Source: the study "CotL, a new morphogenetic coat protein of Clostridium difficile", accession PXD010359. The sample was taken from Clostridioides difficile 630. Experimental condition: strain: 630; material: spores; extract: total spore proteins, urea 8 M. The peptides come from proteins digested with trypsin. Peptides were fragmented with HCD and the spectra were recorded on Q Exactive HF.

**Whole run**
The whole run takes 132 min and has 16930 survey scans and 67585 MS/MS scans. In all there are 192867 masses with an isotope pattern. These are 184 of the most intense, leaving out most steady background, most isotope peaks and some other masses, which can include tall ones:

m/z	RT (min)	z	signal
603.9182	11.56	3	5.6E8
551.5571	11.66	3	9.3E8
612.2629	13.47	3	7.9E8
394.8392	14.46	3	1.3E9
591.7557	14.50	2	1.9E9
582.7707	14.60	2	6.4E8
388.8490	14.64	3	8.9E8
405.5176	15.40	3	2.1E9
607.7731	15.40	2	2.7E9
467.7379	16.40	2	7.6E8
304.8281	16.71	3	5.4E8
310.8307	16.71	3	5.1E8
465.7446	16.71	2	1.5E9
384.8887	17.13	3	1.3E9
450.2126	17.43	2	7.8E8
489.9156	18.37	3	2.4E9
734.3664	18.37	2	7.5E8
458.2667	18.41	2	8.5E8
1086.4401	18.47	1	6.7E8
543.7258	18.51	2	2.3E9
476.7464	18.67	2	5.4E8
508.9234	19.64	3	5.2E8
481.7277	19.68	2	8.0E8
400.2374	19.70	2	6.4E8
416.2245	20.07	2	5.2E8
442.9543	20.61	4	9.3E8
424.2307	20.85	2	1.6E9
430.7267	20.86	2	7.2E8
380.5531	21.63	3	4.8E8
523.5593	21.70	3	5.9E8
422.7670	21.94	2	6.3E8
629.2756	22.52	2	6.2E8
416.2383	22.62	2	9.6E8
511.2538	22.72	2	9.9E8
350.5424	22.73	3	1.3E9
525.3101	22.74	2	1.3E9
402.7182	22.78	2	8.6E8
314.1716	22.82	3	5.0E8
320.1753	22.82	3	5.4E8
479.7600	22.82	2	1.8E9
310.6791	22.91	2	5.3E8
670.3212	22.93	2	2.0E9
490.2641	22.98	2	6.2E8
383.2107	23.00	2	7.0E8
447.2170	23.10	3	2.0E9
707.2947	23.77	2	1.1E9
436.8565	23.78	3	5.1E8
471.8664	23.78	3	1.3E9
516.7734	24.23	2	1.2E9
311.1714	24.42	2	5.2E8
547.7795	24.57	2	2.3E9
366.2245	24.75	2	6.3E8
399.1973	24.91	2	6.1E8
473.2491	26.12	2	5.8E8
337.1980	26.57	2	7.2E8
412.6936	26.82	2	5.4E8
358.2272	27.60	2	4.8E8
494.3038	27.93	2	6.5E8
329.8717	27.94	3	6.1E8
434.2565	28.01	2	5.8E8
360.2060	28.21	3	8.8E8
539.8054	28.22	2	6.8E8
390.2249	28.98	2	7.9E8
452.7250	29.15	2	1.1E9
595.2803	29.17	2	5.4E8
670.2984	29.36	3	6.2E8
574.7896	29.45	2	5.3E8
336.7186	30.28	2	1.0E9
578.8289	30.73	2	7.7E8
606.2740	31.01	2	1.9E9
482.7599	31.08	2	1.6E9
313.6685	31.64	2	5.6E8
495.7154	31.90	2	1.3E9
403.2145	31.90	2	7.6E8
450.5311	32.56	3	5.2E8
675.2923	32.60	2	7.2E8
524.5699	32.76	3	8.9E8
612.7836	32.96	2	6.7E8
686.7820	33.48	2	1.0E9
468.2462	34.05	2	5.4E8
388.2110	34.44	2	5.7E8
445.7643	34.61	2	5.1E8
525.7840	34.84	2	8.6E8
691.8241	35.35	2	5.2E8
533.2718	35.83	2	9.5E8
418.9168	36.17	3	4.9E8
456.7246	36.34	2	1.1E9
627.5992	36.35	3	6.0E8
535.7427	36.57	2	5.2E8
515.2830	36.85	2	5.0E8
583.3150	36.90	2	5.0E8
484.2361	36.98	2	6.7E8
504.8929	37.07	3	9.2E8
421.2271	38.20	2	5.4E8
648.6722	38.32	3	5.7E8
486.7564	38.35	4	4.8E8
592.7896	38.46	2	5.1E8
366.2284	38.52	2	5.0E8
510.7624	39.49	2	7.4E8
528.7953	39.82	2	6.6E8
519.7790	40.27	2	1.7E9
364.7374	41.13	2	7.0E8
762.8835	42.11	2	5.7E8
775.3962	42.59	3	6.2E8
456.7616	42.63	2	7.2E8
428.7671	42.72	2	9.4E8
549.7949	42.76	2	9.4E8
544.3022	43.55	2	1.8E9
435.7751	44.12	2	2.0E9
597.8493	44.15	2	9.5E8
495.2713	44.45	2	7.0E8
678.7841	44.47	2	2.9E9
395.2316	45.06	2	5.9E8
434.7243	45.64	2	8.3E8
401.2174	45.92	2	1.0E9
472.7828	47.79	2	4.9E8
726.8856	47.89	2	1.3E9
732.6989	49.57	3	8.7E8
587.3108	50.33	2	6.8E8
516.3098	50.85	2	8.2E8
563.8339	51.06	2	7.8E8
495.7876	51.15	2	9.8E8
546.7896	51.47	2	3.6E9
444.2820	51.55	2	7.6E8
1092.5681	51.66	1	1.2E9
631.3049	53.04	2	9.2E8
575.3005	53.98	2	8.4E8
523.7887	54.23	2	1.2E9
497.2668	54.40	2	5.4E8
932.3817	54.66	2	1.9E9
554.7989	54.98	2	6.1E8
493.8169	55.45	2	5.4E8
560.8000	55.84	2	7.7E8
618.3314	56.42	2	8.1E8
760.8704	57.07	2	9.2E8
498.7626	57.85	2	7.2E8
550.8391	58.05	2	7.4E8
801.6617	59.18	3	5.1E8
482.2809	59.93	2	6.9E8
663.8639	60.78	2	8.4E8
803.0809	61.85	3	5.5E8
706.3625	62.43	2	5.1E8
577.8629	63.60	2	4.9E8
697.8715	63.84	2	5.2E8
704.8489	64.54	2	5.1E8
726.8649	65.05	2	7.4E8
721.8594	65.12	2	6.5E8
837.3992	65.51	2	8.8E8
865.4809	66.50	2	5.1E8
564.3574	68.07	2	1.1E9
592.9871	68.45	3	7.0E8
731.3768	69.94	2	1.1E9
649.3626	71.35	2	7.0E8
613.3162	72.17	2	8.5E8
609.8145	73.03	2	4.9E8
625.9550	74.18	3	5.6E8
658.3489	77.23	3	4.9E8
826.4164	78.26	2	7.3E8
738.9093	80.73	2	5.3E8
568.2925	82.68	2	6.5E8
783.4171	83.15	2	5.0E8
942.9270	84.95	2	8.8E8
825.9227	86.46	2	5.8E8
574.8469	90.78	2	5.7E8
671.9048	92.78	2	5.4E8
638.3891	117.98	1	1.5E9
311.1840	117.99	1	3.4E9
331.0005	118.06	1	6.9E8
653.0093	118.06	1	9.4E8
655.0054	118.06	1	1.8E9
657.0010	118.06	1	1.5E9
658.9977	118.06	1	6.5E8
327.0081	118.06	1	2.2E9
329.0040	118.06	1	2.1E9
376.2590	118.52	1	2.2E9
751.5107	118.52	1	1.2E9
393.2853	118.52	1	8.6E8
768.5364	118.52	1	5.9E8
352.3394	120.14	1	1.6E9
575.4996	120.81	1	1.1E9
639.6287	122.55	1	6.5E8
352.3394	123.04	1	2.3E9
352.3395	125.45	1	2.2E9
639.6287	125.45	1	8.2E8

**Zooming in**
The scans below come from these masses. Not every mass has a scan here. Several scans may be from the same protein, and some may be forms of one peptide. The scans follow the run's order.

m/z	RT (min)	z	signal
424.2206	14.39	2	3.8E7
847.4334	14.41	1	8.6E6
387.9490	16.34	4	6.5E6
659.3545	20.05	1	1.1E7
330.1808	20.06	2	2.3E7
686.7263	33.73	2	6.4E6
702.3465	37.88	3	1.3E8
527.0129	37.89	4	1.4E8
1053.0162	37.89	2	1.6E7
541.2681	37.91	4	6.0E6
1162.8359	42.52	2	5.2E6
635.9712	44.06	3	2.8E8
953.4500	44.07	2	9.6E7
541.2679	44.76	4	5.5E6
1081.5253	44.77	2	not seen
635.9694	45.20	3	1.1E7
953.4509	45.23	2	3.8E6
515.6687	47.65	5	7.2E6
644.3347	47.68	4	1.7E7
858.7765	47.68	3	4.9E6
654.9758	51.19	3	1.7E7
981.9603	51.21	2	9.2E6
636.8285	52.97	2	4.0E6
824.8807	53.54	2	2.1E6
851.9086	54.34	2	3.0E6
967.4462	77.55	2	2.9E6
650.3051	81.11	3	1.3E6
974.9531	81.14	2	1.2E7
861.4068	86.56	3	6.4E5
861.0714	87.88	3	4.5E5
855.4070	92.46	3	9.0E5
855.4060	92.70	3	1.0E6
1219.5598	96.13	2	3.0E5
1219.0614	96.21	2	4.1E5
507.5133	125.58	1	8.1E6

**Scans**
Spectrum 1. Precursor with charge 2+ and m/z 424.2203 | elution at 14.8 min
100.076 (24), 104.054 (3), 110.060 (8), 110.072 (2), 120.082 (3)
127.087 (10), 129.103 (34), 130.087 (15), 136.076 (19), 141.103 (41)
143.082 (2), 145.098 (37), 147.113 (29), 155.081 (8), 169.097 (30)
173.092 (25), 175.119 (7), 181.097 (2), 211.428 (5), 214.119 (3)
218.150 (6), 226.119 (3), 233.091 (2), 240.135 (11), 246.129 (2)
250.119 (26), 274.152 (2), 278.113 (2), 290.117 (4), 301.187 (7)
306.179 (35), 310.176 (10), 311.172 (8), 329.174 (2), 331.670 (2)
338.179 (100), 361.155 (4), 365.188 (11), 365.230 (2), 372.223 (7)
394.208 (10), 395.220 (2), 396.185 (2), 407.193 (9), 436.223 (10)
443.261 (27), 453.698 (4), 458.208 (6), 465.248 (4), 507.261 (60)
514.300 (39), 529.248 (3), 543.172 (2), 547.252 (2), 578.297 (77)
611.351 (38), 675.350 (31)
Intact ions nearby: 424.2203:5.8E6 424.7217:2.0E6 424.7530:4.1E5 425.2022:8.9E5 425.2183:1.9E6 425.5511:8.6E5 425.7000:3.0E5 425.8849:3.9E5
Identified fragments: 147.113 -> y1 +K | 218.150 -> y2 +A | 365.188 -> y3 +M(+15.99) | 436.223 -> y4 +A | 507.261 -> y5 +A | 578.297 -> y6 +A | 675.350 -> y7 +P | 338.179 -> y7^2+ | 173.092 -> b2 +AT | 129.103 -> y1-18 | 130.087 -> y1-17 | 301.187 -> y3-64 | 372.223 -> y4-64 | 443.261 -> y5-64 | 514.300 -> y6-64 | 611.351 -> y7-64 | 306.179 -> y7-64^2+ | 155.081 -> b2-18 | 394.208 -> b5-18 | 465.248 -> b6-18 | 145.098 -> a2 | 141.103 -> int PA-28 | 143.082 -> int AA | 169.097 -> int PA | 214.119 -> int AAA | 240.135 -> int PAA | 290.117 -> int AAM(+15.99) | 311.172 -> int PAAA | 361.155 -> int AAAM(+15.99) | 458.208 -> int PAAAM(+15.99) | 529.248 -> int PAAAM(+15.99)A | 104.054 -> imm M
Best candidate: ATPAAAM(+15.99)AK (prob. 99%)

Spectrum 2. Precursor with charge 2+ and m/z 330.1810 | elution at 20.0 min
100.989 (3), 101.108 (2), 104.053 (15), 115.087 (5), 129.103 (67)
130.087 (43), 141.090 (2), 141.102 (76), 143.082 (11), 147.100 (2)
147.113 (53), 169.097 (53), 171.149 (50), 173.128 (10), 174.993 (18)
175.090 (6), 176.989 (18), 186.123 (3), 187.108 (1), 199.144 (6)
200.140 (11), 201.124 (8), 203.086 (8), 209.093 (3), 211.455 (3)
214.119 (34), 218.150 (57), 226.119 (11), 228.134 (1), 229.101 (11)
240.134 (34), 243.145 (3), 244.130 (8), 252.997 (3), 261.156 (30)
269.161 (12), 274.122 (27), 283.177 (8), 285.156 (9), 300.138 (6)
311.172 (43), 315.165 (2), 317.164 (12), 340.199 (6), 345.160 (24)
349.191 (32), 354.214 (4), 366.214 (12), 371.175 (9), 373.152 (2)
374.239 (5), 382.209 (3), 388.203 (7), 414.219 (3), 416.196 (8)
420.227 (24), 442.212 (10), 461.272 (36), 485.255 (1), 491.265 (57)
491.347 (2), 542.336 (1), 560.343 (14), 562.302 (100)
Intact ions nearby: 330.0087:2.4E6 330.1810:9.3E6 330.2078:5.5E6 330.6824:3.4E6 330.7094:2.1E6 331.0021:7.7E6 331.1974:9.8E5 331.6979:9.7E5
Identified fragments: 147.113 -> y1 +K | 218.150 -> y2 +A | 349.191 -> y3 +M | 420.227 -> y4 +A | 491.265 -> y5 +A | 562.302 -> y6 +A | 169.097 -> b2 +PA | 240.134 -> b3 +A | 311.172 -> b4 +A | 442.212 -> b5 +M | 129.103 -> y1-18 | 130.087 -> y1-17 | 200.140 -> y2-18 | 201.124 -> y2-17 | 141.102 -> a2 | 283.177 -> a4 | 414.219 -> a5 | 115.087 -> int AA-28 | 143.082 -> int AA | 175.090 -> int AM-28 | 203.086 -> int AM | 214.119 -> int AAA | 274.122 -> int AAM | 345.160 -> int AAAM | 101.108 -> imm K | 104.053 -> imm M
Best candidate: PAAAMAK (prob. 99%)

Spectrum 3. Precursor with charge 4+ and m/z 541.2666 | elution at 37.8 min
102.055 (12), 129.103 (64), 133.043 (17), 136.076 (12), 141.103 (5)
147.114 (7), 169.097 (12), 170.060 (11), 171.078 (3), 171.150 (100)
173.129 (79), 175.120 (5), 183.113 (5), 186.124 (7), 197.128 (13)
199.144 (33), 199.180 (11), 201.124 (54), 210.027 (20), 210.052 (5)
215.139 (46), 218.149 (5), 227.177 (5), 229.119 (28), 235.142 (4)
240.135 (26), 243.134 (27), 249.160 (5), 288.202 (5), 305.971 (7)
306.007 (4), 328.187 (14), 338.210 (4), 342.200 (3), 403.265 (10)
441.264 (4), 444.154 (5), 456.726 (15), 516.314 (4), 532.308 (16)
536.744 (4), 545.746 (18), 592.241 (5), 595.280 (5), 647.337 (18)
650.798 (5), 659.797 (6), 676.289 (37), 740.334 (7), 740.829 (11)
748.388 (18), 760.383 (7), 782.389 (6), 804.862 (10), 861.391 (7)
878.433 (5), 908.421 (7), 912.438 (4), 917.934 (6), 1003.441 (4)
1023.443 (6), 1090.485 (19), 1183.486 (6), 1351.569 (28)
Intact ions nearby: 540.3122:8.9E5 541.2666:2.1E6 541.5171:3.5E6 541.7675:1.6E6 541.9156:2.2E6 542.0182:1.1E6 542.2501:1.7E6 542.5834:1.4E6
Identified fragments: 147.114 -> y1 +K | 218.149 -> y2 +A | 403.265 -> y3 +K(+57.02) | 532.308 -> y4 +E | 647.337 -> y5 +D | 748.388 -> y6 +T | 908.421 -> y7 +C(+57.02) | 1023.443 -> y8 +D | 1183.486 -> y9 +C(+57.02) | 592.241 -> y9^2+ | 1351.569 -> y11 +PA | 676.289 -> y11^2+ | 740.334 -> y12^2+ +K | 804.862 -> y13^2+ +E | 861.391 -> y14^2+ +L | 917.934 -> y15^2+ +L | 199.144 -> b2 +VV | 328.187 -> b3 +E | 441.264 -> b4 +L | 129.103 -> y1-18 | 201.124 -> y2-17 | 171.150 -> a2 | 141.103 -> int PA-28 | 169.097 -> int PA | 199.180 -> int LL-28 | 215.139 -> int EL-28 | 227.177 -> int LL | 229.119 -> int VE | 243.134 -> int EL | 342.200 -> int VEL | 444.154 -> int PAC(+57.02)D | 102.055 -> imm E | 133.043 -> imm C(cam) | 740.829 -> y12^2+ isotope
Best candidate: VVELLEKPAC(+57.02)DC(+57.02)TDEK(+57.02)AK (prob. 85%)

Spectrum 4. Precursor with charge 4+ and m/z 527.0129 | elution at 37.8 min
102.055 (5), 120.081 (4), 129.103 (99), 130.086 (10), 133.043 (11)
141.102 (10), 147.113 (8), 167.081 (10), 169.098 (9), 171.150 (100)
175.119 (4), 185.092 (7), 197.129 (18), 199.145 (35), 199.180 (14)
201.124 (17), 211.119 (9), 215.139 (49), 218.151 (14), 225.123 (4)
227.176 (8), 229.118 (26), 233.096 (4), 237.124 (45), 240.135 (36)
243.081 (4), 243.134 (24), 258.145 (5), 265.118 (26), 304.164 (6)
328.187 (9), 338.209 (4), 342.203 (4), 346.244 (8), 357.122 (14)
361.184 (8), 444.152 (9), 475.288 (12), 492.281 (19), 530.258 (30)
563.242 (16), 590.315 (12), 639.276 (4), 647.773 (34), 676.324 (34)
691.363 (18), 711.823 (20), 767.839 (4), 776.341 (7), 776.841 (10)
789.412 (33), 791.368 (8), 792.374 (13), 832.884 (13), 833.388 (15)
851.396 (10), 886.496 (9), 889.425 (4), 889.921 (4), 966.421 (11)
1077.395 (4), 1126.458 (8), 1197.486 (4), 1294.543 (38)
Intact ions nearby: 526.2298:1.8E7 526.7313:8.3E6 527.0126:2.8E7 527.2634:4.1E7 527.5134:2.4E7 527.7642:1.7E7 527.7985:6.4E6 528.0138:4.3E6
Compared with scan 3, this peptide measures about 57.01 Da lighter. Recurring here: that scan's b2, b3, y1 and y2. Shifted by that mass: scan 3's y3 to 346.244, y4 to 475.288, y5 to 590.315, y6 to 691.363, y7 to 851.396.
Identified fragments: 147.113 -> y1 +K | 218.151 -> y2 +A | 346.244 -> y3 +K | 475.288 -> y4 +E | 590.315 -> y5 +D | 691.363 -> y6 +T | 851.396 -> y7 +C(+57.02) | 966.421 -> y8 +D | 1126.458 -> y9 +C(+57.02) | 1197.486 -> y10 +A | 1294.543 -> y11 +P | 647.773 -> y11^2+ | 711.823 -> y12^2+ +K | 776.341 -> y13^2+ +E | 832.884 -> y14^2+ +L | 889.425 -> y15^2+ +L | 199.145 -> b2 +VV | 328.187 -> b3 +E | 129.103 -> y1-18 | 130.086 -> y1-17 | 201.124 -> y2-17 | 833.388 -> y7-18 | 767.839 -> y13-17^2+ | 171.150 -> a2 | 342.203 -> int VEL | 444.152 -> int PAC(+57.02)D | 102.055 -> imm E | 133.043 -> imm C(cam) | 776.841 -> y13^2+ isotope | 889.921 -> y15^2+ isotope
Best candidate: VVELLEKPAC(+57.02)DC(+57.02)TDEKAK (prob. 99%)

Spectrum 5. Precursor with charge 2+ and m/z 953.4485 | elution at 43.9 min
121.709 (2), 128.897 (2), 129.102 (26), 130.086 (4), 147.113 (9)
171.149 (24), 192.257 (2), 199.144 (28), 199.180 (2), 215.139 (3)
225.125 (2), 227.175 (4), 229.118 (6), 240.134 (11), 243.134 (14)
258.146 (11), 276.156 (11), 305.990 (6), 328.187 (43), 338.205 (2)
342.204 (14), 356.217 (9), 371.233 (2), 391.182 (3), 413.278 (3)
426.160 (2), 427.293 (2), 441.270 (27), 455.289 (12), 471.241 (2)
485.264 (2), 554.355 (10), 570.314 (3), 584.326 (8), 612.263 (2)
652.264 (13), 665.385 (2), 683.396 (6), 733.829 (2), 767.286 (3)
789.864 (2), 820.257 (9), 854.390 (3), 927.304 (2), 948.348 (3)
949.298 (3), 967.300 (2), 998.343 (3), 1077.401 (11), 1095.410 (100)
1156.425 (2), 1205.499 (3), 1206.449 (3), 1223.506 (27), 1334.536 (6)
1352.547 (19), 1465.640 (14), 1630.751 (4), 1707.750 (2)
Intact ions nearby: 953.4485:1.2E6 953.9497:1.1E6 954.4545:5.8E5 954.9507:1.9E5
Against scan 4, the neutral mass is about 199.14 Da lighter. Shared peaks include that scan's b2, b3 and y1. Shifted by that mass: scan 4's y4 to 276.156 (y2 here), y5 to 391.182 (y3 here), y7 to 652.264 (y5 here), y8 to 767.286 (y6 here), y9 to 927.304 (y7 here).
Identified fragments: 147.113 -> y1 +K | 276.156 -> y2 +E | 391.182 -> y3 +D | 652.264 -> y5 +C(+57.02)T | 767.286 -> y6 +D | 927.304 -> y7 +C(+57.02) | 998.343 -> y8 +A | 1095.410 -> y9 +P | 1223.506 -> y10 +K | 612.263 -> y10^2+ | 1352.547 -> y11 +E | 1465.640 -> y12 +L | 789.864 -> y13^2+ +L | 1707.750 -> y14 +E | 854.390 -> y14^2+ | 199.144 -> b2 +VV | 328.187 -> b3 +E | 441.270 -> b4 +L | 554.355 -> b5 +L | 683.396 -> b6 +E | 570.314 -> b10^2+ | 1630.751 -> b14 | 129.102 -> y1-18 | 130.086 -> y1-17 | 258.146 -> y2-18 | 1077.401 -> y9-18 | 1205.499 -> y10-18 | 1334.536 -> y11-18 | 665.385 -> b6-18 | 171.149 -> a2 | 413.278 -> a4 | 199.180 -> int LL-28 | 215.139 -> int EL-28 | 225.125 -> int EL-18 | 227.175 -> int LL | 229.118 -> int VE | 243.134 -> int EL | 338.205 -> int ELL-18 | 342.204 -> int VEL | 356.217 -> int ELL | 455.289 -> int VELL | 485.264 -> int ELLE
Best candidate: VVELLEKPAC(+57.02)DC(+57.02)TDEK (prob. 99%)

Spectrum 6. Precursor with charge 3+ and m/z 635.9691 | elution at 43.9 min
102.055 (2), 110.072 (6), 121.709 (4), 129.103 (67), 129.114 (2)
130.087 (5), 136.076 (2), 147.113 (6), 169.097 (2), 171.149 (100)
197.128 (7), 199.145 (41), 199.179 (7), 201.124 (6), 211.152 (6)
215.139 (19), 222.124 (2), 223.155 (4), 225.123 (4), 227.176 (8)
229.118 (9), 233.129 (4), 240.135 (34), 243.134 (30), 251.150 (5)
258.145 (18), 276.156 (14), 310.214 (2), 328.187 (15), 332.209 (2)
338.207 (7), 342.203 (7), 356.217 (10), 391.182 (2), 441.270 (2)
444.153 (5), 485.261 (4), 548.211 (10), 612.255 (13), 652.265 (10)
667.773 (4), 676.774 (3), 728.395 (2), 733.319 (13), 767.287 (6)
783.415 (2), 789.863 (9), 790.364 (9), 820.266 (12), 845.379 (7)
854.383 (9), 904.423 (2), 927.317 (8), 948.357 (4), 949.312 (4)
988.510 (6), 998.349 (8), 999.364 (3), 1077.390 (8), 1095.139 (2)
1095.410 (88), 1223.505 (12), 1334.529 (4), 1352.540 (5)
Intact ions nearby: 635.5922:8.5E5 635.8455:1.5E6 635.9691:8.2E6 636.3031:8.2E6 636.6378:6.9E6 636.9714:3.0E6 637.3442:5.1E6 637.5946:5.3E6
The same neutral mass as scan 5, at another charge and at about the same time. Shared peaks include scan 5's y7, y8, y9, y10, y10^2+, y11, y13^2+ and y14^2+.
Identified fragments: 147.113 -> y1 +K | 276.156 -> y2 +E | 391.182 -> y3 +D | 652.265 -> y5 +C(+57.02)T | 767.287 -> y6 +D | 927.317 -> y7 +C(+57.02) | 998.349 -> y8 +A | 1095.410 -> y9 +P | 548.211 -> y9^2+ | 1223.505 -> y10 +K | 612.255 -> y10^2+ | 1352.540 -> y11 +E | 676.774 -> y11^2+ | 733.319 -> y12^2+ +L | 789.863 -> y13^2+ +L | 854.383 -> y14^2+ +E | 199.145 -> b2 +VV | 328.187 -> b3 +E | 441.270 -> b4 +L | 129.103 -> y1-18 | 130.087 -> y1-17 | 258.145 -> y2-18 | 1077.390 -> y9-18 | 1334.529 -> y11-18 | 667.773 -> y11-18^2+ | 845.379 -> y14-18^2+ | 171.149 -> a2 | 169.097 -> int PA | 199.179 -> int LL-28 | 201.124 -> int VE-28 | 215.139 -> int EL-28 | 225.123 -> int EL-18 | 227.176 -> int LL | 229.118 -> int VE | 243.134 -> int EL | 338.207 -> int ELL-18 | 342.203 -> int VEL | 356.217 -> int ELL | 444.153 -> int PAC(+57.02)D | 485.261 -> int ELLE | 102.055 -> imm E | 790.364 -> y13^2+ isotope
Best candidate: VVELLEKPAC(+57.02)DC(+57.02)TDEK (prob. 99%)

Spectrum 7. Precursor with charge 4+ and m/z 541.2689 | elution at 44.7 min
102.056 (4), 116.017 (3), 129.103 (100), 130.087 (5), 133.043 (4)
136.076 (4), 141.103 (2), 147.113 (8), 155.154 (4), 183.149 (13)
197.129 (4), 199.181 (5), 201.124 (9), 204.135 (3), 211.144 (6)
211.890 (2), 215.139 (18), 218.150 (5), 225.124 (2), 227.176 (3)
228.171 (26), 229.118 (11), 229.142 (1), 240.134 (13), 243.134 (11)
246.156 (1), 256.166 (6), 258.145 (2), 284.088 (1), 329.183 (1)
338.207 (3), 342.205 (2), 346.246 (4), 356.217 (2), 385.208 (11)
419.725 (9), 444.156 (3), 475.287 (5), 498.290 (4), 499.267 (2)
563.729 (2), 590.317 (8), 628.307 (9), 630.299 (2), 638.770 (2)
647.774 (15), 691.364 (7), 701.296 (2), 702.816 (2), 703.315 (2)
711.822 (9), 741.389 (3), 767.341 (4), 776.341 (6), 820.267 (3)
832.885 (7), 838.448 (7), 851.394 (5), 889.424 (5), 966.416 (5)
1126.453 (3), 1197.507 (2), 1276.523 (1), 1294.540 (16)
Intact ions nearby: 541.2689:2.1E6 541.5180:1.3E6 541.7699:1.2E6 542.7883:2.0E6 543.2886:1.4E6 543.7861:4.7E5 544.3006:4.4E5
Relative to scan 4, the neutral mass is about 57.02 Da heavier. Recurring here: scan 4's y8, y9, y11, y11^2+, y12^2+, y13^2+, y14^2+ and y15^2+. Shifted by that mass: that scan's b2 to 256.166, b3 to 385.208.
Identified fragments: 147.113 -> y1 +K | 218.150 -> y2 +A | 346.246 -> y3 +K | 475.287 -> y4 +E | 590.317 -> y5 +D | 691.364 -> y6 +T | 851.394 -> y7 +C(+57.02) | 966.416 -> y8 +D | 1126.453 -> y9 +C(+57.02) | 563.729 -> y9^2+ | 1294.540 -> y11 +PA | 647.774 -> y11^2+ | 711.822 -> y12^2+ +K | 776.341 -> y13^2+ +E | 832.885 -> y14^2+ +L | 889.424 -> y15^2+ +L | 256.166 -> b2 +(+57.02)-VV | 385.208 -> b3 +E | 498.290 -> b4 +L | 130.087 -> y1-17 | 201.124 -> y2-17 | 229.142 -> y4-18^2+ | 1276.523 -> y11-18 | 638.770 -> y11-18^2+ | 702.816 -> y12-18^2+ | 703.315 -> y12-17^2+ | 767.341 -> y13-18^2+ | 129.103 -> a1 | 228.171 -> a2 | 199.181 -> int LL-28 | 215.139 -> int EL-28 | 225.124 -> int EL-18 | 227.176 -> int LL | 229.118 -> int VE | 240.134 -> int EK-18 | 243.134 -> int EL | 258.145 -> int EK | 329.183 -> int EKA | 338.207 -> int ELL-18 | 342.205 -> int VEL | 356.217 -> int ELL | 444.156 -> int PAC(+57.02)D | 102.056 -> imm E | 133.043 -> imm C(cam)
Best candidate: (+57.02)-VVELLEKPAC(+57.02)DC(+57.02)TDEKAK (prob. 70%)

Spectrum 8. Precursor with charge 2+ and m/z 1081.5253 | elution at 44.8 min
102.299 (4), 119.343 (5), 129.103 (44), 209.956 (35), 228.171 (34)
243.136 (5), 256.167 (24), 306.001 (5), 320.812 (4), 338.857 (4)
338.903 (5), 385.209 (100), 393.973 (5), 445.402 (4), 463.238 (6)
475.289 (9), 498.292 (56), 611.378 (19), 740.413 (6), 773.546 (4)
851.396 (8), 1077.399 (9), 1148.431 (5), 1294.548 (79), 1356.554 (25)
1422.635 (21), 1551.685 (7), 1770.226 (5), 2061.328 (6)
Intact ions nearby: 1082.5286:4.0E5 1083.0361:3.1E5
Identified fragments: 475.289 -> y4 | 851.396 -> y7 +C(+57.02)TD | 1294.548 -> y11 | 1422.635 -> y12 +K | 1551.685 -> y13 +E | 256.167 -> b2 +(+57.02)-VV | 385.209 -> b3 +E | 498.292 -> b4 +L | 611.378 -> b5 +L | 129.103 -> a1 | 228.171 -> a2 | 243.136 -> int EL
Best candidate: (+57.02)-VVELLEKPAC(+57.02)DC(+57.02)TDEKAK (prob. 40%)

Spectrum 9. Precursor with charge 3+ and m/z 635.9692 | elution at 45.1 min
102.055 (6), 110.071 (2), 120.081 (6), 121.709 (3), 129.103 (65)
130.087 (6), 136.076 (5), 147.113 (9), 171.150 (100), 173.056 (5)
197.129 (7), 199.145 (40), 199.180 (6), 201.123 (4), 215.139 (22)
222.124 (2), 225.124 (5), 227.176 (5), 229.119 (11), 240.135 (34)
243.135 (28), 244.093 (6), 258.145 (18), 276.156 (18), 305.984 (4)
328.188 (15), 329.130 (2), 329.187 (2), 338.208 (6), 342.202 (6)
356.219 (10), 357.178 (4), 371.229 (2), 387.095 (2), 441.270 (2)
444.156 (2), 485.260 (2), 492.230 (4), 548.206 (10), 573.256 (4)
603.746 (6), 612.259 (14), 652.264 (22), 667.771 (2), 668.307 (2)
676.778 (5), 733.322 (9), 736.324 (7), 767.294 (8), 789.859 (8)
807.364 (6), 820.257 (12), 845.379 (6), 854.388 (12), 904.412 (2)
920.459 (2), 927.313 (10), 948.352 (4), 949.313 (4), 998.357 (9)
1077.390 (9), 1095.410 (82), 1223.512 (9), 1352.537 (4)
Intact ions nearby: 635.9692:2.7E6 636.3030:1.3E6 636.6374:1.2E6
The same precursor as scan 6. Recurring here: that scan's y9^2+, y10, y10^2+, y11, y11^2+, y12^2+, y13^2+ and y14^2+.
Identified fragments: 147.113 -> y1 +K | 276.156 -> y2 +E | 492.230 -> y4 +TD | 652.264 -> y5 +C(+57.02) | 767.294 -> y6 +D | 927.313 -> y7 +C(+57.02) | 998.357 -> y8 +A | 1095.410 -> y9 +P | 548.206 -> y9^2+ | 1223.512 -> y10 +K | 612.259 -> y10^2+ | 1352.537 -> y11 +E | 676.778 -> y11^2+ | 733.322 -> y12^2+ +L | 789.859 -> y13^2+ +L | 854.388 -> y14^2+ +E | 199.145 -> b2 +VV | 328.188 -> b3 +E | 441.270 -> b4 +L | 129.103 -> y1-18 | 130.087 -> y1-17 | 258.145 -> y2-18 | 1077.390 -> y9-18 | 603.746 -> y10-17^2+ | 667.771 -> y11-18^2+ | 845.379 -> y14-18^2+ | 807.364 -> b14-17^2+ | 171.150 -> a2 | 199.180 -> int LL-28 | 201.123 -> int VE-28 | 215.139 -> int EL-28 | 225.124 -> int EL-18 | 227.176 -> int LL | 229.119 -> int VE | 243.135 -> int EL | 329.130 -> int PAC(+57.02) | 338.208 -> int ELL-18 | 342.202 -> int VEL | 356.219 -> int ELL | 371.229 -> int LEK | 444.156 -> int PAC(+57.02)D | 485.260 -> int ELLE | 102.055 -> imm E
Best candidate: VVELLEKPAC(+57.02)DC(+57.02)TDEK (prob. 99%)

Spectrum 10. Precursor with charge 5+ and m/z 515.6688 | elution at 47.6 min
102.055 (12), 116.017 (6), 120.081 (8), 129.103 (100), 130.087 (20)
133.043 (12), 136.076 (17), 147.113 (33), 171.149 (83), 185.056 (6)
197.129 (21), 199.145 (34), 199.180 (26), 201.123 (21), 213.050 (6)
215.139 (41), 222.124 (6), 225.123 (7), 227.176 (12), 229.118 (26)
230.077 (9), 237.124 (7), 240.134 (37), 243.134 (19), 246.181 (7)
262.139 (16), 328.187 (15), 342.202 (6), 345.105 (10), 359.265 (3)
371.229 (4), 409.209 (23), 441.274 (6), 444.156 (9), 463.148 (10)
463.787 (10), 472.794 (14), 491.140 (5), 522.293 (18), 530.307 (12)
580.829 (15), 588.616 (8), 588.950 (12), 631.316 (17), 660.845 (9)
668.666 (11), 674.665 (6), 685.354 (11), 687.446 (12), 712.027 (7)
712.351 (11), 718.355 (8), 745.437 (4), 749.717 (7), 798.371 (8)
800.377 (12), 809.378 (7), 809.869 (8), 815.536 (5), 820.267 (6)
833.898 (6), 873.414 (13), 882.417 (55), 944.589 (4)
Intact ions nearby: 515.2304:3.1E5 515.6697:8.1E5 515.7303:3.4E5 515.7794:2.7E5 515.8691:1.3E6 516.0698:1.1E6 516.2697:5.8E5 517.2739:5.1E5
Compared with scan 3, this peptide measures about 412.27 Da heavier. Shared peaks include that scan's b2, b3, b4 and y1. Moved by the same mass, divided by the ion's charge: that scan's y3 to 815.536 (y7 here), y4 to 944.589 (y8 here), y9^2+ to 798.371 (y13^2+ here), y11^2+ to 882.417 (y15^2+ here).
Identified fragments: 147.113 -> y1 +K | 246.181 -> y2 +V | 359.265 -> y3 +L | 687.446 -> y6 +AKE | 815.536 -> y7 +K | 944.589 -> y8 +E | 472.794 -> y8^2+ | 530.307 -> y9^2+ +D | 580.829 -> y10^2+ +T | 660.845 -> y11^2+ +C(+57.02) | 718.355 -> y12^2+ +D | 798.371 -> y13^2+ +C(+57.02) | 833.898 -> y14^2+ +A | 882.417 -> y15^2+ +P | 588.616 -> y15^3+ | 631.316 -> y16^3+ +K | 712.027 -> y18^3+ +LE | 749.717 -> y19^3+ +L | 199.145 -> b2 +VV | 328.187 -> b3 +E | 441.274 -> b4 +L | 129.103 -> y1-18 | 130.087 -> y1-17 | 463.787 -> y8-18^2+ | 873.414 -> y15-18^2+ | 171.149 -> a2 | 199.180 -> int LL-28 | 201.123 -> int VE-28 | 215.139 -> int EL-28 | 225.123 -> int EL-18 | 227.176 -> int LL | 229.118 -> int VE | 243.134 -> int EL | 342.202 -> int VEL | 371.229 -> int LEK | 444.156 -> int PAC(+57.02)D | 102.055 -> imm E | 133.043 -> imm C(cam) | 588.950 -> y15^3+ isotope
Best candidate: VVELLEKPAC(+57.02)DC(+57.02)TDEKAKELVK (prob. 99%)

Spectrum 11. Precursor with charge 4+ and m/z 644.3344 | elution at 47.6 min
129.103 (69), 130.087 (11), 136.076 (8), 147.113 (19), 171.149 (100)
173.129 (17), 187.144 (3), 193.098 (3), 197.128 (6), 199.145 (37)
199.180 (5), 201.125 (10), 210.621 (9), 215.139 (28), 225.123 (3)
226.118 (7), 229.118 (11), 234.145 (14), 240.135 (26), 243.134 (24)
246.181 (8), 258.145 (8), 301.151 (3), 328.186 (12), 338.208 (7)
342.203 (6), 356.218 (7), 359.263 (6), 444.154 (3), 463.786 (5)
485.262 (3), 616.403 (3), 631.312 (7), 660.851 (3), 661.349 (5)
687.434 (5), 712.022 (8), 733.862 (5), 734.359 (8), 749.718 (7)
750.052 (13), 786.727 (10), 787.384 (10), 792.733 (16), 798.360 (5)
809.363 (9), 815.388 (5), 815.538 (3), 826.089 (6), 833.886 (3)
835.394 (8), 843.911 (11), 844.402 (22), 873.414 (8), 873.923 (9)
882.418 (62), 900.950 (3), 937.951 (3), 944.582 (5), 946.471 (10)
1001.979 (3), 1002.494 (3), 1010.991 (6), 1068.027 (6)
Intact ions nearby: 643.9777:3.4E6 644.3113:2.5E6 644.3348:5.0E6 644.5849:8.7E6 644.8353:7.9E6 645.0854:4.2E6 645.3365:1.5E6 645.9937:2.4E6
The same neutral mass as scan 10, in a different charge state and at about the same time. Shared peaks include scan 10's y7, y8, y11^2+, y14^2+, y15^2+, y16^3+, y18^3+ and y19^3+.
Identified fragments: 147.113 -> y1 +K | 246.181 -> y2 +V | 359.263 -> y3 +L | 616.403 -> y5 +KE | 687.434 -> y6 +A | 815.538 -> y7 +K | 944.582 -> y8 +E | 660.851 -> y11^2+ +C(+57.02)TD | 833.886 -> y14^2+ +AC(+57.02)D | 882.418 -> y15^2+ +P | 946.471 -> y16^2+ +K | 631.312 -> y16^3+ | 1010.991 -> y17^2+ +E | 712.022 -> y18^3+ +L | 749.718 -> y19^3+ +L | 792.733 -> y20^3+ +E | 199.145 -> b2 +VV | 328.186 -> b3 +E | 129.103 -> y1-18 | 130.087 -> y1-17 | 463.786 -> y8-18^2+ | 873.414 -> y15-18^2+ | 937.951 -> y16-17^2+ | 1001.979 -> y17-18^2+ | 171.149 -> a2 | 201.125 -> int VE-28 | 215.139 -> int EL-28 | 225.123 -> int EL-18 | 229.118 -> int VE | 240.135 -> int EK-18 | 243.134 -> int EL | 258.145 -> int EK | 338.208 -> int ELL-18 | 342.203 -> int VEL | 356.218 -> int ELL | 444.154 -> int PAC(+57.02)D | 485.262 -> int ELLE | 750.052 -> y19^3+ isotope | 873.923 -> y15-18^2+ isotope
Best candidate: VVELLEKPAC(+57.02)DC(+57.02)TDEKAKELVK (prob. 99%)

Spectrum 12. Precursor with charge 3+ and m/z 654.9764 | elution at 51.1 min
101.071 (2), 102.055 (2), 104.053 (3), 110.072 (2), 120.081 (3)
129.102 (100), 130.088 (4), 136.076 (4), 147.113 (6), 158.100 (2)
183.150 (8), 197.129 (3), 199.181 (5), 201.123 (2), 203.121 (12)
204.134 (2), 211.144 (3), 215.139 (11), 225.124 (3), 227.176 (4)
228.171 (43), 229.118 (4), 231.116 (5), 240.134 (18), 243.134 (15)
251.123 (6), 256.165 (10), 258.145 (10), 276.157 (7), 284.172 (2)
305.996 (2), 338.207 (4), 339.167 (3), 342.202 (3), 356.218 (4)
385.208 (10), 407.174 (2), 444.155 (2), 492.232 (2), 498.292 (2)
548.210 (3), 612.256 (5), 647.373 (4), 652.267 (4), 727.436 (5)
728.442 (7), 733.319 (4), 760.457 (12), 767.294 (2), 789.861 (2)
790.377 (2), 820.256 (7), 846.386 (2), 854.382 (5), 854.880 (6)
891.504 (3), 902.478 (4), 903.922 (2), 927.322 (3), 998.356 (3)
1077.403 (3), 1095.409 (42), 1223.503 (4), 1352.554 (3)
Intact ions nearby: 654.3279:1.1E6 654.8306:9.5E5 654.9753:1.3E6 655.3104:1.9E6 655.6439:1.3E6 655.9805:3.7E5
Relative to scan 9, the neutral mass is about 57.02 Da heavier. Recurring here: that scan's y9, y9^2+, y10, y10^2+, y11, y12^2+, y13^2+ and y14^2+. Moved by the same mass: that scan's b2 to 256.165, b3 to 385.208, b4 to 498.292.
Identified fragments: 147.113 -> y1 +K | 276.157 -> y2 +E | 492.232 -> y4 +TD | 652.267 -> y5 +C(+57.02) | 767.294 -> y6 +D | 927.322 -> y7 +C(+57.02) | 998.356 -> y8 +A | 1095.409 -> y9 +P | 548.210 -> y9^2+ | 1223.503 -> y10 +K | 612.256 -> y10^2+ | 1352.554 -> y11 +E | 733.319 -> y12^2+ +L | 789.861 -> y13^2+ +L | 854.382 -> y14^2+ +E | 903.922 -> y15^2+ +V | 256.165 -> b2 +(+57.02)-VV | 385.208 -> b3 +E | 498.292 -> b4 +L | 130.088 -> y1-17 | 258.145 -> y2-18 | 1077.403 -> y9-18 | 129.102 -> a1 | 228.171 -> a2 | 199.181 -> int LL-28 | 201.123 -> int VE-28 | 215.139 -> int EL-28 | 225.124 -> int EL-18 | 227.176 -> int LL | 229.118 -> int VE | 243.134 -> int EL | 338.207 -> int ELL-18 | 342.202 -> int VEL | 356.218 -> int ELL | 444.155 -> int PAC(+57.02)D | 102.055 -> imm E | 854.880 -> y14^2+ isotope
Best candidate: (+57.02)-VVELLEKPAC(+57.02)DC(+57.02)TDEK (prob. 85%)

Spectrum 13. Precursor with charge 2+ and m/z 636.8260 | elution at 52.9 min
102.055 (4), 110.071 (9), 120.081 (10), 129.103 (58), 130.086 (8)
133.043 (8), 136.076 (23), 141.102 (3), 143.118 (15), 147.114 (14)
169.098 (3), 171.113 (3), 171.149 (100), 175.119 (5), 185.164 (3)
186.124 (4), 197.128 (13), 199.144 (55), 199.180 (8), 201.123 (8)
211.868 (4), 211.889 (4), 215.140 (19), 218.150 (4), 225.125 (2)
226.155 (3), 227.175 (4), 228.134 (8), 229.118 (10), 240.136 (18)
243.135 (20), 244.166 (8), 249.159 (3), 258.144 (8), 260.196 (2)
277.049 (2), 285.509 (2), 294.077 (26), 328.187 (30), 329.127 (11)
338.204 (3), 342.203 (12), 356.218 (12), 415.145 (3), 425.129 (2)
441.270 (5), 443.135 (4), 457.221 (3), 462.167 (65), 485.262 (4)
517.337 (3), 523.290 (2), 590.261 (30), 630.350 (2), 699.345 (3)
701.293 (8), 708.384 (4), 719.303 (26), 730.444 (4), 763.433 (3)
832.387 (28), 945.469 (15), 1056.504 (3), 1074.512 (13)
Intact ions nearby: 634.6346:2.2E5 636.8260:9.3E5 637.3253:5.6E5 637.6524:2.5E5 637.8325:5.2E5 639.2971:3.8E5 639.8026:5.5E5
Relative to scan 5, this peptide measures about 633.24 Da lighter. The peaks in common include scan 5's b2, b3 and b4. Moved by the same mass: scan 5's y9 to 462.167 (y4 here), y10 to 590.261 (y5 here), y11 to 719.303 (y6 here), y12 to 832.387 (y7 here), y14 to 1074.512 (y9 here).
Identified fragments: 294.077 -> y2 +C(+57.02)D | 462.167 -> y4 +PA | 590.261 -> y5 +K | 719.303 -> y6 +E | 832.387 -> y7 +L | 945.469 -> y8 +L | 1074.512 -> y9 +E | 199.144 -> b2 +VV | 328.187 -> b3 +E | 441.270 -> b4 +L | 701.293 -> y6-18 | 1056.504 -> y9-18 | 171.149 -> a2 | 141.102 -> int PA-28 | 169.098 -> int PA | 199.180 -> int LL-28 | 201.123 -> int VE-28 | 215.140 -> int EL-28 | 225.125 -> int EL-18 | 226.155 -> int KP | 227.175 -> int LL | 229.118 -> int VE | 240.136 -> int EK-18 | 243.135 -> int EL | 258.144 -> int EK | 329.127 -> int PAC(+57.02) | 342.203 -> int VEL | 356.218 -> int ELL | 457.221 -> int KPAC(+57.02) | 485.262 -> int ELLE | 102.055 -> imm E | 133.043 -> imm C(cam)
Best candidate: VVELLEKPAC(+57.02)D (prob. 99%)

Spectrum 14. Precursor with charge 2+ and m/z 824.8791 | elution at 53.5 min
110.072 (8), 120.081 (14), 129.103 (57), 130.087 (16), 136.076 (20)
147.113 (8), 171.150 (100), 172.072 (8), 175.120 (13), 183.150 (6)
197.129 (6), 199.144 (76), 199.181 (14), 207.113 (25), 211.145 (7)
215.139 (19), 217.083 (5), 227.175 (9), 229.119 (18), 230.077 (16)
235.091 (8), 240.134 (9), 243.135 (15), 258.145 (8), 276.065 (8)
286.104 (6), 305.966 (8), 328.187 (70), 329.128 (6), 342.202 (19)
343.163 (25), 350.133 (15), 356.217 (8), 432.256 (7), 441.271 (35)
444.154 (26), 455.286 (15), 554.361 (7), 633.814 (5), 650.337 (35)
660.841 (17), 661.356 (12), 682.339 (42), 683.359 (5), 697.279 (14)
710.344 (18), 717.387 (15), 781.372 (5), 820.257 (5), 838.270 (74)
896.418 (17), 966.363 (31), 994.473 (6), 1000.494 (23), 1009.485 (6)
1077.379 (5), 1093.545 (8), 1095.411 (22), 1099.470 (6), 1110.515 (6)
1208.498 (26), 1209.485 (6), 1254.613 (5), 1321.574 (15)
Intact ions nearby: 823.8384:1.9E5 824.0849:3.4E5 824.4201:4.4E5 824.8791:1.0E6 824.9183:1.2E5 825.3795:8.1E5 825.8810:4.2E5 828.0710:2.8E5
Relative to scan 5, this peptide measures about 257.14 Da lighter. Shared peaks include that scan's b2, b3, b4 and b5. Shifted by that mass: scan 5's y9 to 838.270 (y7 here), y10 to 966.363 (y8 here), y11 to 1095.411 (y9 here), y12 to 1208.498 (y10 here).
Identified fragments: 235.091 -> y2 +TD | 838.270 -> y7 | 966.363 -> y8 +K | 1095.411 -> y9 +E | 1208.498 -> y10 +L | 1321.574 -> y11 +L | 199.144 -> b2 +VV | 328.187 -> b3 +E | 441.271 -> b4 +L | 554.361 -> b5 +L | 217.083 -> y2-18 | 820.257 -> y7-18 | 171.150 -> a2 | 199.181 -> int LL-28 | 215.139 -> int EL-28 | 227.175 -> int LL | 229.119 -> int VE | 240.134 -> int EK-18 | 243.135 -> int EL | 258.145 -> int EK | 276.065 -> int C(+57.02)D | 329.128 -> int PAC(+57.02) | 342.202 -> int VEL | 356.217 -> int ELL | 444.154 -> int PAC(+57.02)D | 455.286 -> int VELL
Best candidate: VVELLEKPAC(+57.02)DC(+57.02)TD (prob. 99%)

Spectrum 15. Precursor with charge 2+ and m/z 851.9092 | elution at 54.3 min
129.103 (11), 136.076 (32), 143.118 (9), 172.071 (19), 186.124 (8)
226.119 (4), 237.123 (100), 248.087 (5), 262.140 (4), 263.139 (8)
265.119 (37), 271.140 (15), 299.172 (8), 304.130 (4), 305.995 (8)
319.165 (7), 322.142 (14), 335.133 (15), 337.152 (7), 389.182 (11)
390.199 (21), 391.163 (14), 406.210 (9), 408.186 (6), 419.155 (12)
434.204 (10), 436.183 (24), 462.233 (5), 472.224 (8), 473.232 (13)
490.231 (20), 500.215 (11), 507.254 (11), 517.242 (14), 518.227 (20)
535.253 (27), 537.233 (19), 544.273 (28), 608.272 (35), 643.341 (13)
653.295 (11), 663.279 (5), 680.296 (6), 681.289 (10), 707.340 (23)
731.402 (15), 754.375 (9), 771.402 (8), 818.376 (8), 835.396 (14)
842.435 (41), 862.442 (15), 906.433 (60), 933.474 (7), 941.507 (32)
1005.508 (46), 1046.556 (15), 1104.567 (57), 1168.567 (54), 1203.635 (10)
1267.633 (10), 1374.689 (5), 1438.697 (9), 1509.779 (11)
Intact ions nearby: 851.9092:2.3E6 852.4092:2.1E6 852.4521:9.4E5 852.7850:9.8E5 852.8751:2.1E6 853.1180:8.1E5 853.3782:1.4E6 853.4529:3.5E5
Identified fragments: 262.140 -> y2 +DK | 390.199 -> y4 +GA | 537.233 -> y5 +M(+15.99) | 608.272 -> y6 +A | 707.340 -> y7 +V | 835.396 -> y8 +Q | 906.433 -> y9 +A | 1005.508 -> y10 +V | 1168.567 -> y11 +Y | 1267.633 -> y12 +V | 1438.697 -> y14 +GN | 265.119 -> b2 +TY | 322.142 -> b3 +G | 436.183 -> b4 +N | 535.253 -> b5 +V | 129.103 -> y1-18 | 473.232 -> y5-64 | 544.273 -> y6-64 | 643.341 -> y7-64 | 771.402 -> y8-64 | 818.376 -> y8-17 | 842.435 -> y9-64 | 941.507 -> y10-64 | 1104.567 -> y11-64 | 1203.635 -> y12-64 | 304.130 -> b3-18 | 419.155 -> b4-17 | 517.242 -> b5-18 | 518.227 -> b5-17 | 680.296 -> b6-18 | 681.289 -> b6-17 | 237.123 -> a2 | 408.186 -> a4 | 507.254 -> a5 | 172.071 -> int GN | 263.139 -> int VY | 271.140 -> int GNV | 299.172 -> int VAQ | 335.133 -> int YGN | 434.204 -> int YGNV | 462.233 -> int YVAQ | 136.076 -> imm Y
Best candidate: TYGNVYVAQVAM(+15.99)GADK (prob. 99%)

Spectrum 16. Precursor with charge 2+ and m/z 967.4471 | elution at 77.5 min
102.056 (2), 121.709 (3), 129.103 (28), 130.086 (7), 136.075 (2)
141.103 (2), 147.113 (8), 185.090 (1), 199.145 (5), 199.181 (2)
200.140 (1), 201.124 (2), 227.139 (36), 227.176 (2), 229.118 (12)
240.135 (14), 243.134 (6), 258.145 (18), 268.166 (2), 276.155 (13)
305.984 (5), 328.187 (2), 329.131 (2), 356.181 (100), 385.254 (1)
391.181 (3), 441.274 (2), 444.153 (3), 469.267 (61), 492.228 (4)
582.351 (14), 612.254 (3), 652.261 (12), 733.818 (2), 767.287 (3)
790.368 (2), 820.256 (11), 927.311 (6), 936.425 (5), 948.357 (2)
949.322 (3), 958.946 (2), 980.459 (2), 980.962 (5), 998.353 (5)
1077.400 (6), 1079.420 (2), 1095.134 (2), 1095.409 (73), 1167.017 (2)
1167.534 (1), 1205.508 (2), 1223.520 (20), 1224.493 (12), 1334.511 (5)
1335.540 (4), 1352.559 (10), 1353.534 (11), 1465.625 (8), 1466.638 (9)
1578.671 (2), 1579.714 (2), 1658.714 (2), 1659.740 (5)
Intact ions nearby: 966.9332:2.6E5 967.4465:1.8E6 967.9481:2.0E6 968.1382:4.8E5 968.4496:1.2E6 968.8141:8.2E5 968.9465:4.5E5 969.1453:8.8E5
Relative to scan 9, the neutral mass is about 27.99 Da heavier. Recurring here: scan 9's y4, y5, y6, y7, y8, y9, y10^2+ and y11. Shifted by that mass: that scan's b2 to 227.139, b3 to 356.181, b4 to 469.267.
Identified fragments: 147.113 -> y1 +K | 276.155 -> y2 +E | 391.181 -> y3 +D | 492.228 -> y4 +T | 652.261 -> y5 +C(+57.02) | 767.287 -> y6 +D | 927.311 -> y7 +C(+57.02) | 998.353 -> y8 +A | 1095.409 -> y9 +P | 612.254 -> y10^2+ +K | 1352.559 -> y11 +E | 1465.625 -> y12 +L | 227.139 -> b2 +(+27.99)-VV | 356.181 -> b3 +E | 469.267 -> b4 +L | 582.351 -> b5 +L | 129.103 -> y1-18 | 130.086 -> y1-17 | 258.145 -> y2-18 | 1077.400 -> y9-18 | 199.145 -> a2 | 328.187 -> a3 | 199.181 -> int LL-28 | 201.124 -> int VE-28 | 227.176 -> int LL | 229.118 -> int VE | 243.134 -> int EL | 444.153 -> int PAC(+57.02)D | 102.056 -> imm E | 1466.638 -> y12 isotope
Best candidate: (+27.99)-VVELLEKPAC(+57.02)DC(+57.02)TDEK (prob. 90%)

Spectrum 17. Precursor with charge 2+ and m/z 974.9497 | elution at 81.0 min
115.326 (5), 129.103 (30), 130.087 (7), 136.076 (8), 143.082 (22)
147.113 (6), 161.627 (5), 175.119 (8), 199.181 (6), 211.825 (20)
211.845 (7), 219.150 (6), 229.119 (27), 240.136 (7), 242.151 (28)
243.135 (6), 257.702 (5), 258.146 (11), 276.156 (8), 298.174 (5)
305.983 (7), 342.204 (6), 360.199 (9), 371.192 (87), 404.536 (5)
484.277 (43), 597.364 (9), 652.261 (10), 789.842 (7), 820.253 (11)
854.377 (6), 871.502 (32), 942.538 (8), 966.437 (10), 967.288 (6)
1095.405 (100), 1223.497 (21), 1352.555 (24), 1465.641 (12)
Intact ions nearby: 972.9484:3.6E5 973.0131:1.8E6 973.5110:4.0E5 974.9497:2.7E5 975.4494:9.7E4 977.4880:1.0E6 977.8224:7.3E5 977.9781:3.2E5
Compared with scan 12, this peptide measures about 14.02 Da lighter. The peaks in common include that scan's y1, y2, y5, y9, y10, y11 and y14^2+. Shifted by that mass: that scan's b3 to 371.192, b4 to 484.277.
Identified fragments: 147.113 -> y1 +K | 276.156 -> y2 +E | 652.261 -> y5 +C(+57.02)TD | 1095.405 -> y9 | 1223.497 -> y10 +K | 1352.555 -> y11 +E | 1465.641 -> y12 +L | 854.377 -> y14^2+ +EL | 143.082 -> b1 +(+43.01)-V | 242.151 -> b2 +V | 371.192 -> b3 +E | 484.277 -> b4 +L | 597.364 -> b5 +L | 129.103 -> y1-18 | 130.087 -> y1-17 | 258.146 -> y2-18 | 966.437 -> precursor-17^2+ | 229.119 -> int VE | 243.135 -> int EL | 342.204 -> int VEL
Best candidate: (+43.01)-VVELLEKPAC(+57.02)DC(+57.02)TDEK (prob. 90%)

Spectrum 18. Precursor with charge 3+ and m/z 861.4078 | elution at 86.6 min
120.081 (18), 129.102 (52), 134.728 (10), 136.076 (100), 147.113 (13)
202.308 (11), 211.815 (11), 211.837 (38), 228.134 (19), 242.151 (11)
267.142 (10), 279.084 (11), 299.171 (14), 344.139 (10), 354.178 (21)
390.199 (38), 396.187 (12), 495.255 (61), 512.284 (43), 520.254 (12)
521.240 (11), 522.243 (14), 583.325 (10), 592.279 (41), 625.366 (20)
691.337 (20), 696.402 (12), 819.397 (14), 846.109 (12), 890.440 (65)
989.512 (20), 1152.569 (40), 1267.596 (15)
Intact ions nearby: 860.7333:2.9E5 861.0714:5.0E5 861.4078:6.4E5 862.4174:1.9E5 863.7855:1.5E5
Identified fragments: 147.113 -> y1 +K | 390.199 -> y4 +GAD | 521.240 -> y5 +M | 592.279 -> y6 +A | 691.337 -> y7 +V | 819.397 -> y8 +Q | 890.440 -> y9 +A | 989.512 -> y10 +V | 495.255 -> y10^2+ | 1152.569 -> y11 +Y | 129.102 -> y1-18 | 228.134 -> int QV | 299.171 -> int VAQ | 136.076 -> imm Y | 522.243 -> y5 isotope
Best candidate: KDLGMMAM(+15.99)TYGNVYVAQVAMGADK with an M+2 precursor (prob. 35%); else KDLGMM(+15.99)AMTYGNVYVAQVAMGADK with an M+2 precursor (prob. 30%); else KDLGM(+15.99)MAMTYGNVYVAQVAMGADK with an M+2 precursor (prob. 25%)

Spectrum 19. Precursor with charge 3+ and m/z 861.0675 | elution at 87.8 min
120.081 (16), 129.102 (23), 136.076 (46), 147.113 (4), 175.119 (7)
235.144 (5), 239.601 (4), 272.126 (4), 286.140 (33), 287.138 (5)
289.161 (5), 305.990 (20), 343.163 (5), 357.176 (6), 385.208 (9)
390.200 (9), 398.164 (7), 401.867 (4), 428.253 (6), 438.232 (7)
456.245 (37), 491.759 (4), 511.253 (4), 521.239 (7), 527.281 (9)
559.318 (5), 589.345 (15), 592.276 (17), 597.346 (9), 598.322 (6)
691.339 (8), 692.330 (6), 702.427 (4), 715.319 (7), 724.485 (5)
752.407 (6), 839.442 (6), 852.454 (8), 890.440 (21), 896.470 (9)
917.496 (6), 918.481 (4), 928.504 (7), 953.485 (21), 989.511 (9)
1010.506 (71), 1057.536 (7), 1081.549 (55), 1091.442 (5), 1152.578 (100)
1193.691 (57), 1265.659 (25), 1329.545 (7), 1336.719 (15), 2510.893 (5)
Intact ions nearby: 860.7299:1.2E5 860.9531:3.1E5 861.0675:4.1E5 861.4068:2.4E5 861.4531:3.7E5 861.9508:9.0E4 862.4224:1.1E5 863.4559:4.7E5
Identified fragments: 147.113 -> y1 +K | 390.200 -> y4 +GAD | 521.239 -> y5 +M | 592.276 -> y6 +A | 691.339 -> y7 +V | 890.440 -> y9 +AQ | 989.511 -> y10 +V | 1152.578 -> y11 +Y | 1329.545 -> b12 | 129.102 -> y1-18 | 286.140 -> int DLG | 136.076 -> imm Y
Best candidate: KDLGMMAM(+15.99)TYGNVYVAQVAMGADK with an M+1 precursor (prob. 30%); else KDLGMM(+15.99)AMTYGNVYVAQVAMGADK with an M+1 precursor (prob. 30%); else KDLGM(+15.99)MAMTYGNVYVAQVAMGADK with an M+1 precursor (prob. 20%); else KDLGM(+15.99)MAMTYGN(+0.98)VYVAQVAMGADK (prob. 10%)

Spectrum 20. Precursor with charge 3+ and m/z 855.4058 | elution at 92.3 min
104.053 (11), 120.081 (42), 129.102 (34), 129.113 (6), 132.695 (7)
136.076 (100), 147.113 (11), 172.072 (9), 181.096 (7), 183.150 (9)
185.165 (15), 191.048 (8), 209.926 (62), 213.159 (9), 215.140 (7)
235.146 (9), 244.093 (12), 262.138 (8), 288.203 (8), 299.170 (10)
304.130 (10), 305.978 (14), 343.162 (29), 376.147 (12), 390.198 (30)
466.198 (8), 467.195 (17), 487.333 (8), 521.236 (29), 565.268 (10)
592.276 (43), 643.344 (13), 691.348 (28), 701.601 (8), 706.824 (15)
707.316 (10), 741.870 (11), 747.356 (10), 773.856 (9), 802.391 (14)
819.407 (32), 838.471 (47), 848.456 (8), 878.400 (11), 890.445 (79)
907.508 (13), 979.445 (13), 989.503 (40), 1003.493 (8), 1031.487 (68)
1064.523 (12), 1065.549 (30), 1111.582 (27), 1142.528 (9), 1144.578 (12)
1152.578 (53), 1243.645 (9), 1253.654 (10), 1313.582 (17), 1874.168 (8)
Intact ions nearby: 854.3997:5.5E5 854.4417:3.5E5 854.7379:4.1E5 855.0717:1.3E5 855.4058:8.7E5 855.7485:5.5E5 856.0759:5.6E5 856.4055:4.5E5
Identified fragments: 147.113 -> y1 +K | 262.138 -> y2 +D | 390.198 -> y4 +GA | 521.236 -> y5 +M | 592.276 -> y6 +A | 691.348 -> y7 +V | 819.407 -> y8 +Q | 890.445 -> y9 +A | 989.503 -> y10 +V | 1152.578 -> y11 +Y | 747.356 -> b7 | 878.400 -> b8 +M | 979.445 -> b9 +T | 1313.582 -> b12 +YGN | 706.824 -> b13^2+ +V | 129.102 -> y1-18 | 802.391 -> y8-17 | 172.072 -> int GN | 244.093 -> int GAD | 467.195 -> int AMTY | 104.053 -> imm M | 136.076 -> imm Y
Best candidate: KDLGMMAMTYGNVYVAQVAMGADK (prob. 99%)

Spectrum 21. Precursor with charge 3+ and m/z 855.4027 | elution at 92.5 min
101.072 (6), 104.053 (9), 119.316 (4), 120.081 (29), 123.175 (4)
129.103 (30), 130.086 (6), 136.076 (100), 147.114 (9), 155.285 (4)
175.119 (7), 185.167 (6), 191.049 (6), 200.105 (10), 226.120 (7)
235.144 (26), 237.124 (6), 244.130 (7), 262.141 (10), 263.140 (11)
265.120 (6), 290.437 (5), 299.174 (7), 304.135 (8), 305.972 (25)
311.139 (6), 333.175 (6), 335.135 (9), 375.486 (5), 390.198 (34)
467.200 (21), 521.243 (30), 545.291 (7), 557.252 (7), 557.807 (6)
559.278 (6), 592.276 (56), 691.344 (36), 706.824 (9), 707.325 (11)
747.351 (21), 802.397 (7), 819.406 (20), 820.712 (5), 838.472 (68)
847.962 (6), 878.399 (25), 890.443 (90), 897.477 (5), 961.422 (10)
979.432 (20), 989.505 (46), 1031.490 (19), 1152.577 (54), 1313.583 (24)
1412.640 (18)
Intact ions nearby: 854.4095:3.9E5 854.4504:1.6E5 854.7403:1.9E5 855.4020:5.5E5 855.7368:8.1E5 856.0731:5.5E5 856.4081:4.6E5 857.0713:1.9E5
Same precursor as scan 20 and at about the same time. Shared peaks include that scan's y4, y5, y6, y7, y8, y9, y10 and y11.
Identified fragments: 147.114 -> y1 +K | 262.141 -> y2 +D | 333.175 -> y3 +A | 390.198 -> y4 +G | 521.243 -> y5 +M | 592.276 -> y6 +A | 691.344 -> y7 +V | 819.406 -> y8 +Q | 890.443 -> y9 +A | 989.505 -> y10 +V | 1152.577 -> y11 +Y | 244.130 -> b2 +KD | 747.351 -> b7 | 878.399 -> b8 +M | 979.432 -> b9 +T | 1313.583 -> b12 +YGN | 1412.640 -> b13 +V | 706.824 -> b13^2+ | 129.103 -> y1-18 | 130.086 -> y1-17 | 226.120 -> b2-18 | 961.422 -> b9-18 | 200.105 -> int AQ | 235.144 -> int VY-28 | 237.124 -> int TY-28 | 263.140 -> int VY | 265.120 -> int TY | 299.174 -> int VAQ | 304.135 -> int AMT | 335.135 -> int YGN | 467.200 -> int AMTY | 101.072 -> imm Q | 104.053 -> imm M | 136.076 -> imm Y | 707.325 -> b13^2+ isotope
Best candidate: KDLGMMAMTYGNVYVAQVAMGADK (prob. 99%)

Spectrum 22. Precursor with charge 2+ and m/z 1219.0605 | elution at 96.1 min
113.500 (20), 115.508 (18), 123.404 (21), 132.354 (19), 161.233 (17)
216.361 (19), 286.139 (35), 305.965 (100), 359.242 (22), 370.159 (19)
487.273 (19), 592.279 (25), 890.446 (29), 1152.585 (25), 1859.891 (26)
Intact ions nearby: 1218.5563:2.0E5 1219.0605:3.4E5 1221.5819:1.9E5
Identified fragments: 592.279 -> y6 | 890.446 -> y9 +AQV | 1152.585 -> y11 +YV | 286.139 -> b3 +DLG
Best candidate: DLGMMAMTYGNVYVAQVAMGADK with an M+1 precursor (prob. 60%)

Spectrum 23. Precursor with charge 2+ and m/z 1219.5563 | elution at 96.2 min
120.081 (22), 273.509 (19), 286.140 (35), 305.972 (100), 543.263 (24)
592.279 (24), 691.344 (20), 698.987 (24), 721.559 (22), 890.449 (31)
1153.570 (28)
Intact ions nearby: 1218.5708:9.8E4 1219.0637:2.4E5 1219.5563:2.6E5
Identified fragments: 592.279 -> y6 | 691.344 -> y7 +V | 890.449 -> y9 +AQ | 286.140 -> b3 +DLG
Best candidate: DLGMMAMTYGNVYVAQVAMGADK with an M+2 precursor (prob. 50%); else DLGMMAMTYGN(+0.98)VYVAQVAMGADK with an M+1 precursor (prob. 5%)

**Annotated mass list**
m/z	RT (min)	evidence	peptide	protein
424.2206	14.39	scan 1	ATPAAAM(+15.99)AK	pfo
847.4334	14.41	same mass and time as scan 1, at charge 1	ATPAAAM(+15.99)AK	pfo
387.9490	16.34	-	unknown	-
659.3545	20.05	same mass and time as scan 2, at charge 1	PAAAMAK	pfo
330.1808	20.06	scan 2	PAAAMAK	pfo
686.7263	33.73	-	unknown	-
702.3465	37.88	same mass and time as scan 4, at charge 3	VVELLEKPAC(+57.02)DC(+57.02)TDEKAK	pfo
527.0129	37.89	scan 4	VVELLEKPAC(+57.02)DC(+57.02)TDEKAK	pfo
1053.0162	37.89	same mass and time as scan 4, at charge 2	VVELLEKPAC(+57.02)DC(+57.02)TDEKAK	pfo
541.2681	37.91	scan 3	VVELLEKPAC(+57.02)DC(+57.02)TDEK(+57.02)AK	pfo
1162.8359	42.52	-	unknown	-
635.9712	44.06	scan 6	VVELLEKPAC(+57.02)DC(+57.02)TDEK	pfo
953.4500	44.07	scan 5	VVELLEKPAC(+57.02)DC(+57.02)TDEK	pfo
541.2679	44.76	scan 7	(+57.02)-VVELLEKPAC(+57.02)DC(+57.02)TDEKAK (uncertain)	pfo, if the peptide is right
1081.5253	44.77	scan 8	(+57.02)-VVELLEKPAC(+57.02)DC(+57.02)TDEKAK (only a guess)	pfo, if the peptide is right
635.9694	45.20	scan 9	VVELLEKPAC(+57.02)DC(+57.02)TDEK	pfo
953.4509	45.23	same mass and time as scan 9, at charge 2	VVELLEKPAC(+57.02)DC(+57.02)TDEK	pfo
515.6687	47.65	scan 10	VVELLEKPAC(+57.02)DC(+57.02)TDEKAKELVK	pfo
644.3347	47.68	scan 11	VVELLEKPAC(+57.02)DC(+57.02)TDEKAKELVK	pfo
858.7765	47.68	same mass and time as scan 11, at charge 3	VVELLEKPAC(+57.02)DC(+57.02)TDEKAKELVK	pfo
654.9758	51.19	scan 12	(+57.02)-VVELLEKPAC(+57.02)DC(+57.02)TDEK	pfo
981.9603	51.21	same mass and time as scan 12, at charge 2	(+57.02)-VVELLEKPAC(+57.02)DC(+57.02)TDEK	pfo
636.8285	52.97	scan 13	VVELLEKPAC(+57.02)D	pfo
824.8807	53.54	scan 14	VVELLEKPAC(+57.02)DC(+57.02)TD	pfo
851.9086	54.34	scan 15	TYGNVYVAQVAM(+15.99)GADK	pfo
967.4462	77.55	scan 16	(+27.99)-VVELLEKPAC(+57.02)DC(+57.02)TDEK	pfo
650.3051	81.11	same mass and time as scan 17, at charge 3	(+43.01)-VVELLEKPAC(+57.02)DC(+57.02)TDEK	pfo
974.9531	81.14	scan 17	(+43.01)-VVELLEKPAC(+57.02)DC(+57.02)TDEK	pfo
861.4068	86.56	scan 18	KDLGMMAM(+15.99)TYGNVYVAQVAMGADK with an M+2 precursor (site uncertain)	pfo
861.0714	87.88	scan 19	KDLGMMAM(+15.99)TYGNVYVAQVAMGADK with an M+1 precursor (modification uncertain)	pfo
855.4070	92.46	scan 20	KDLGMMAMTYGNVYVAQVAMGADK	pfo
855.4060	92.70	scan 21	KDLGMMAMTYGNVYVAQVAMGADK	pfo
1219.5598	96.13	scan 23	DLGMMAMTYGNVYVAQVAMGADK with an M+2 precursor (uncertain)	pfo, if the peptide is right
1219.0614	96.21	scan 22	DLGMMAMTYGNVYVAQVAMGADK with an M+1 precursor (uncertain)	pfo, if the peptide is right
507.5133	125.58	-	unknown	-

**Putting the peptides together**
- Scans 1, 2, 3, 4, 5, 6, 9, 10, 11, 12, 13, 14, 15, 16, 17, 18, 19, 20 and 21: 9 peptides of Pyruvate:ferredoxin oxidoreductase (pfo, Q183B6). These scans cover residues 933-954, 1015-1023 and 1034-1057 of its 1179 residues. Scans 7, 8, 22 and 23 may belong here too.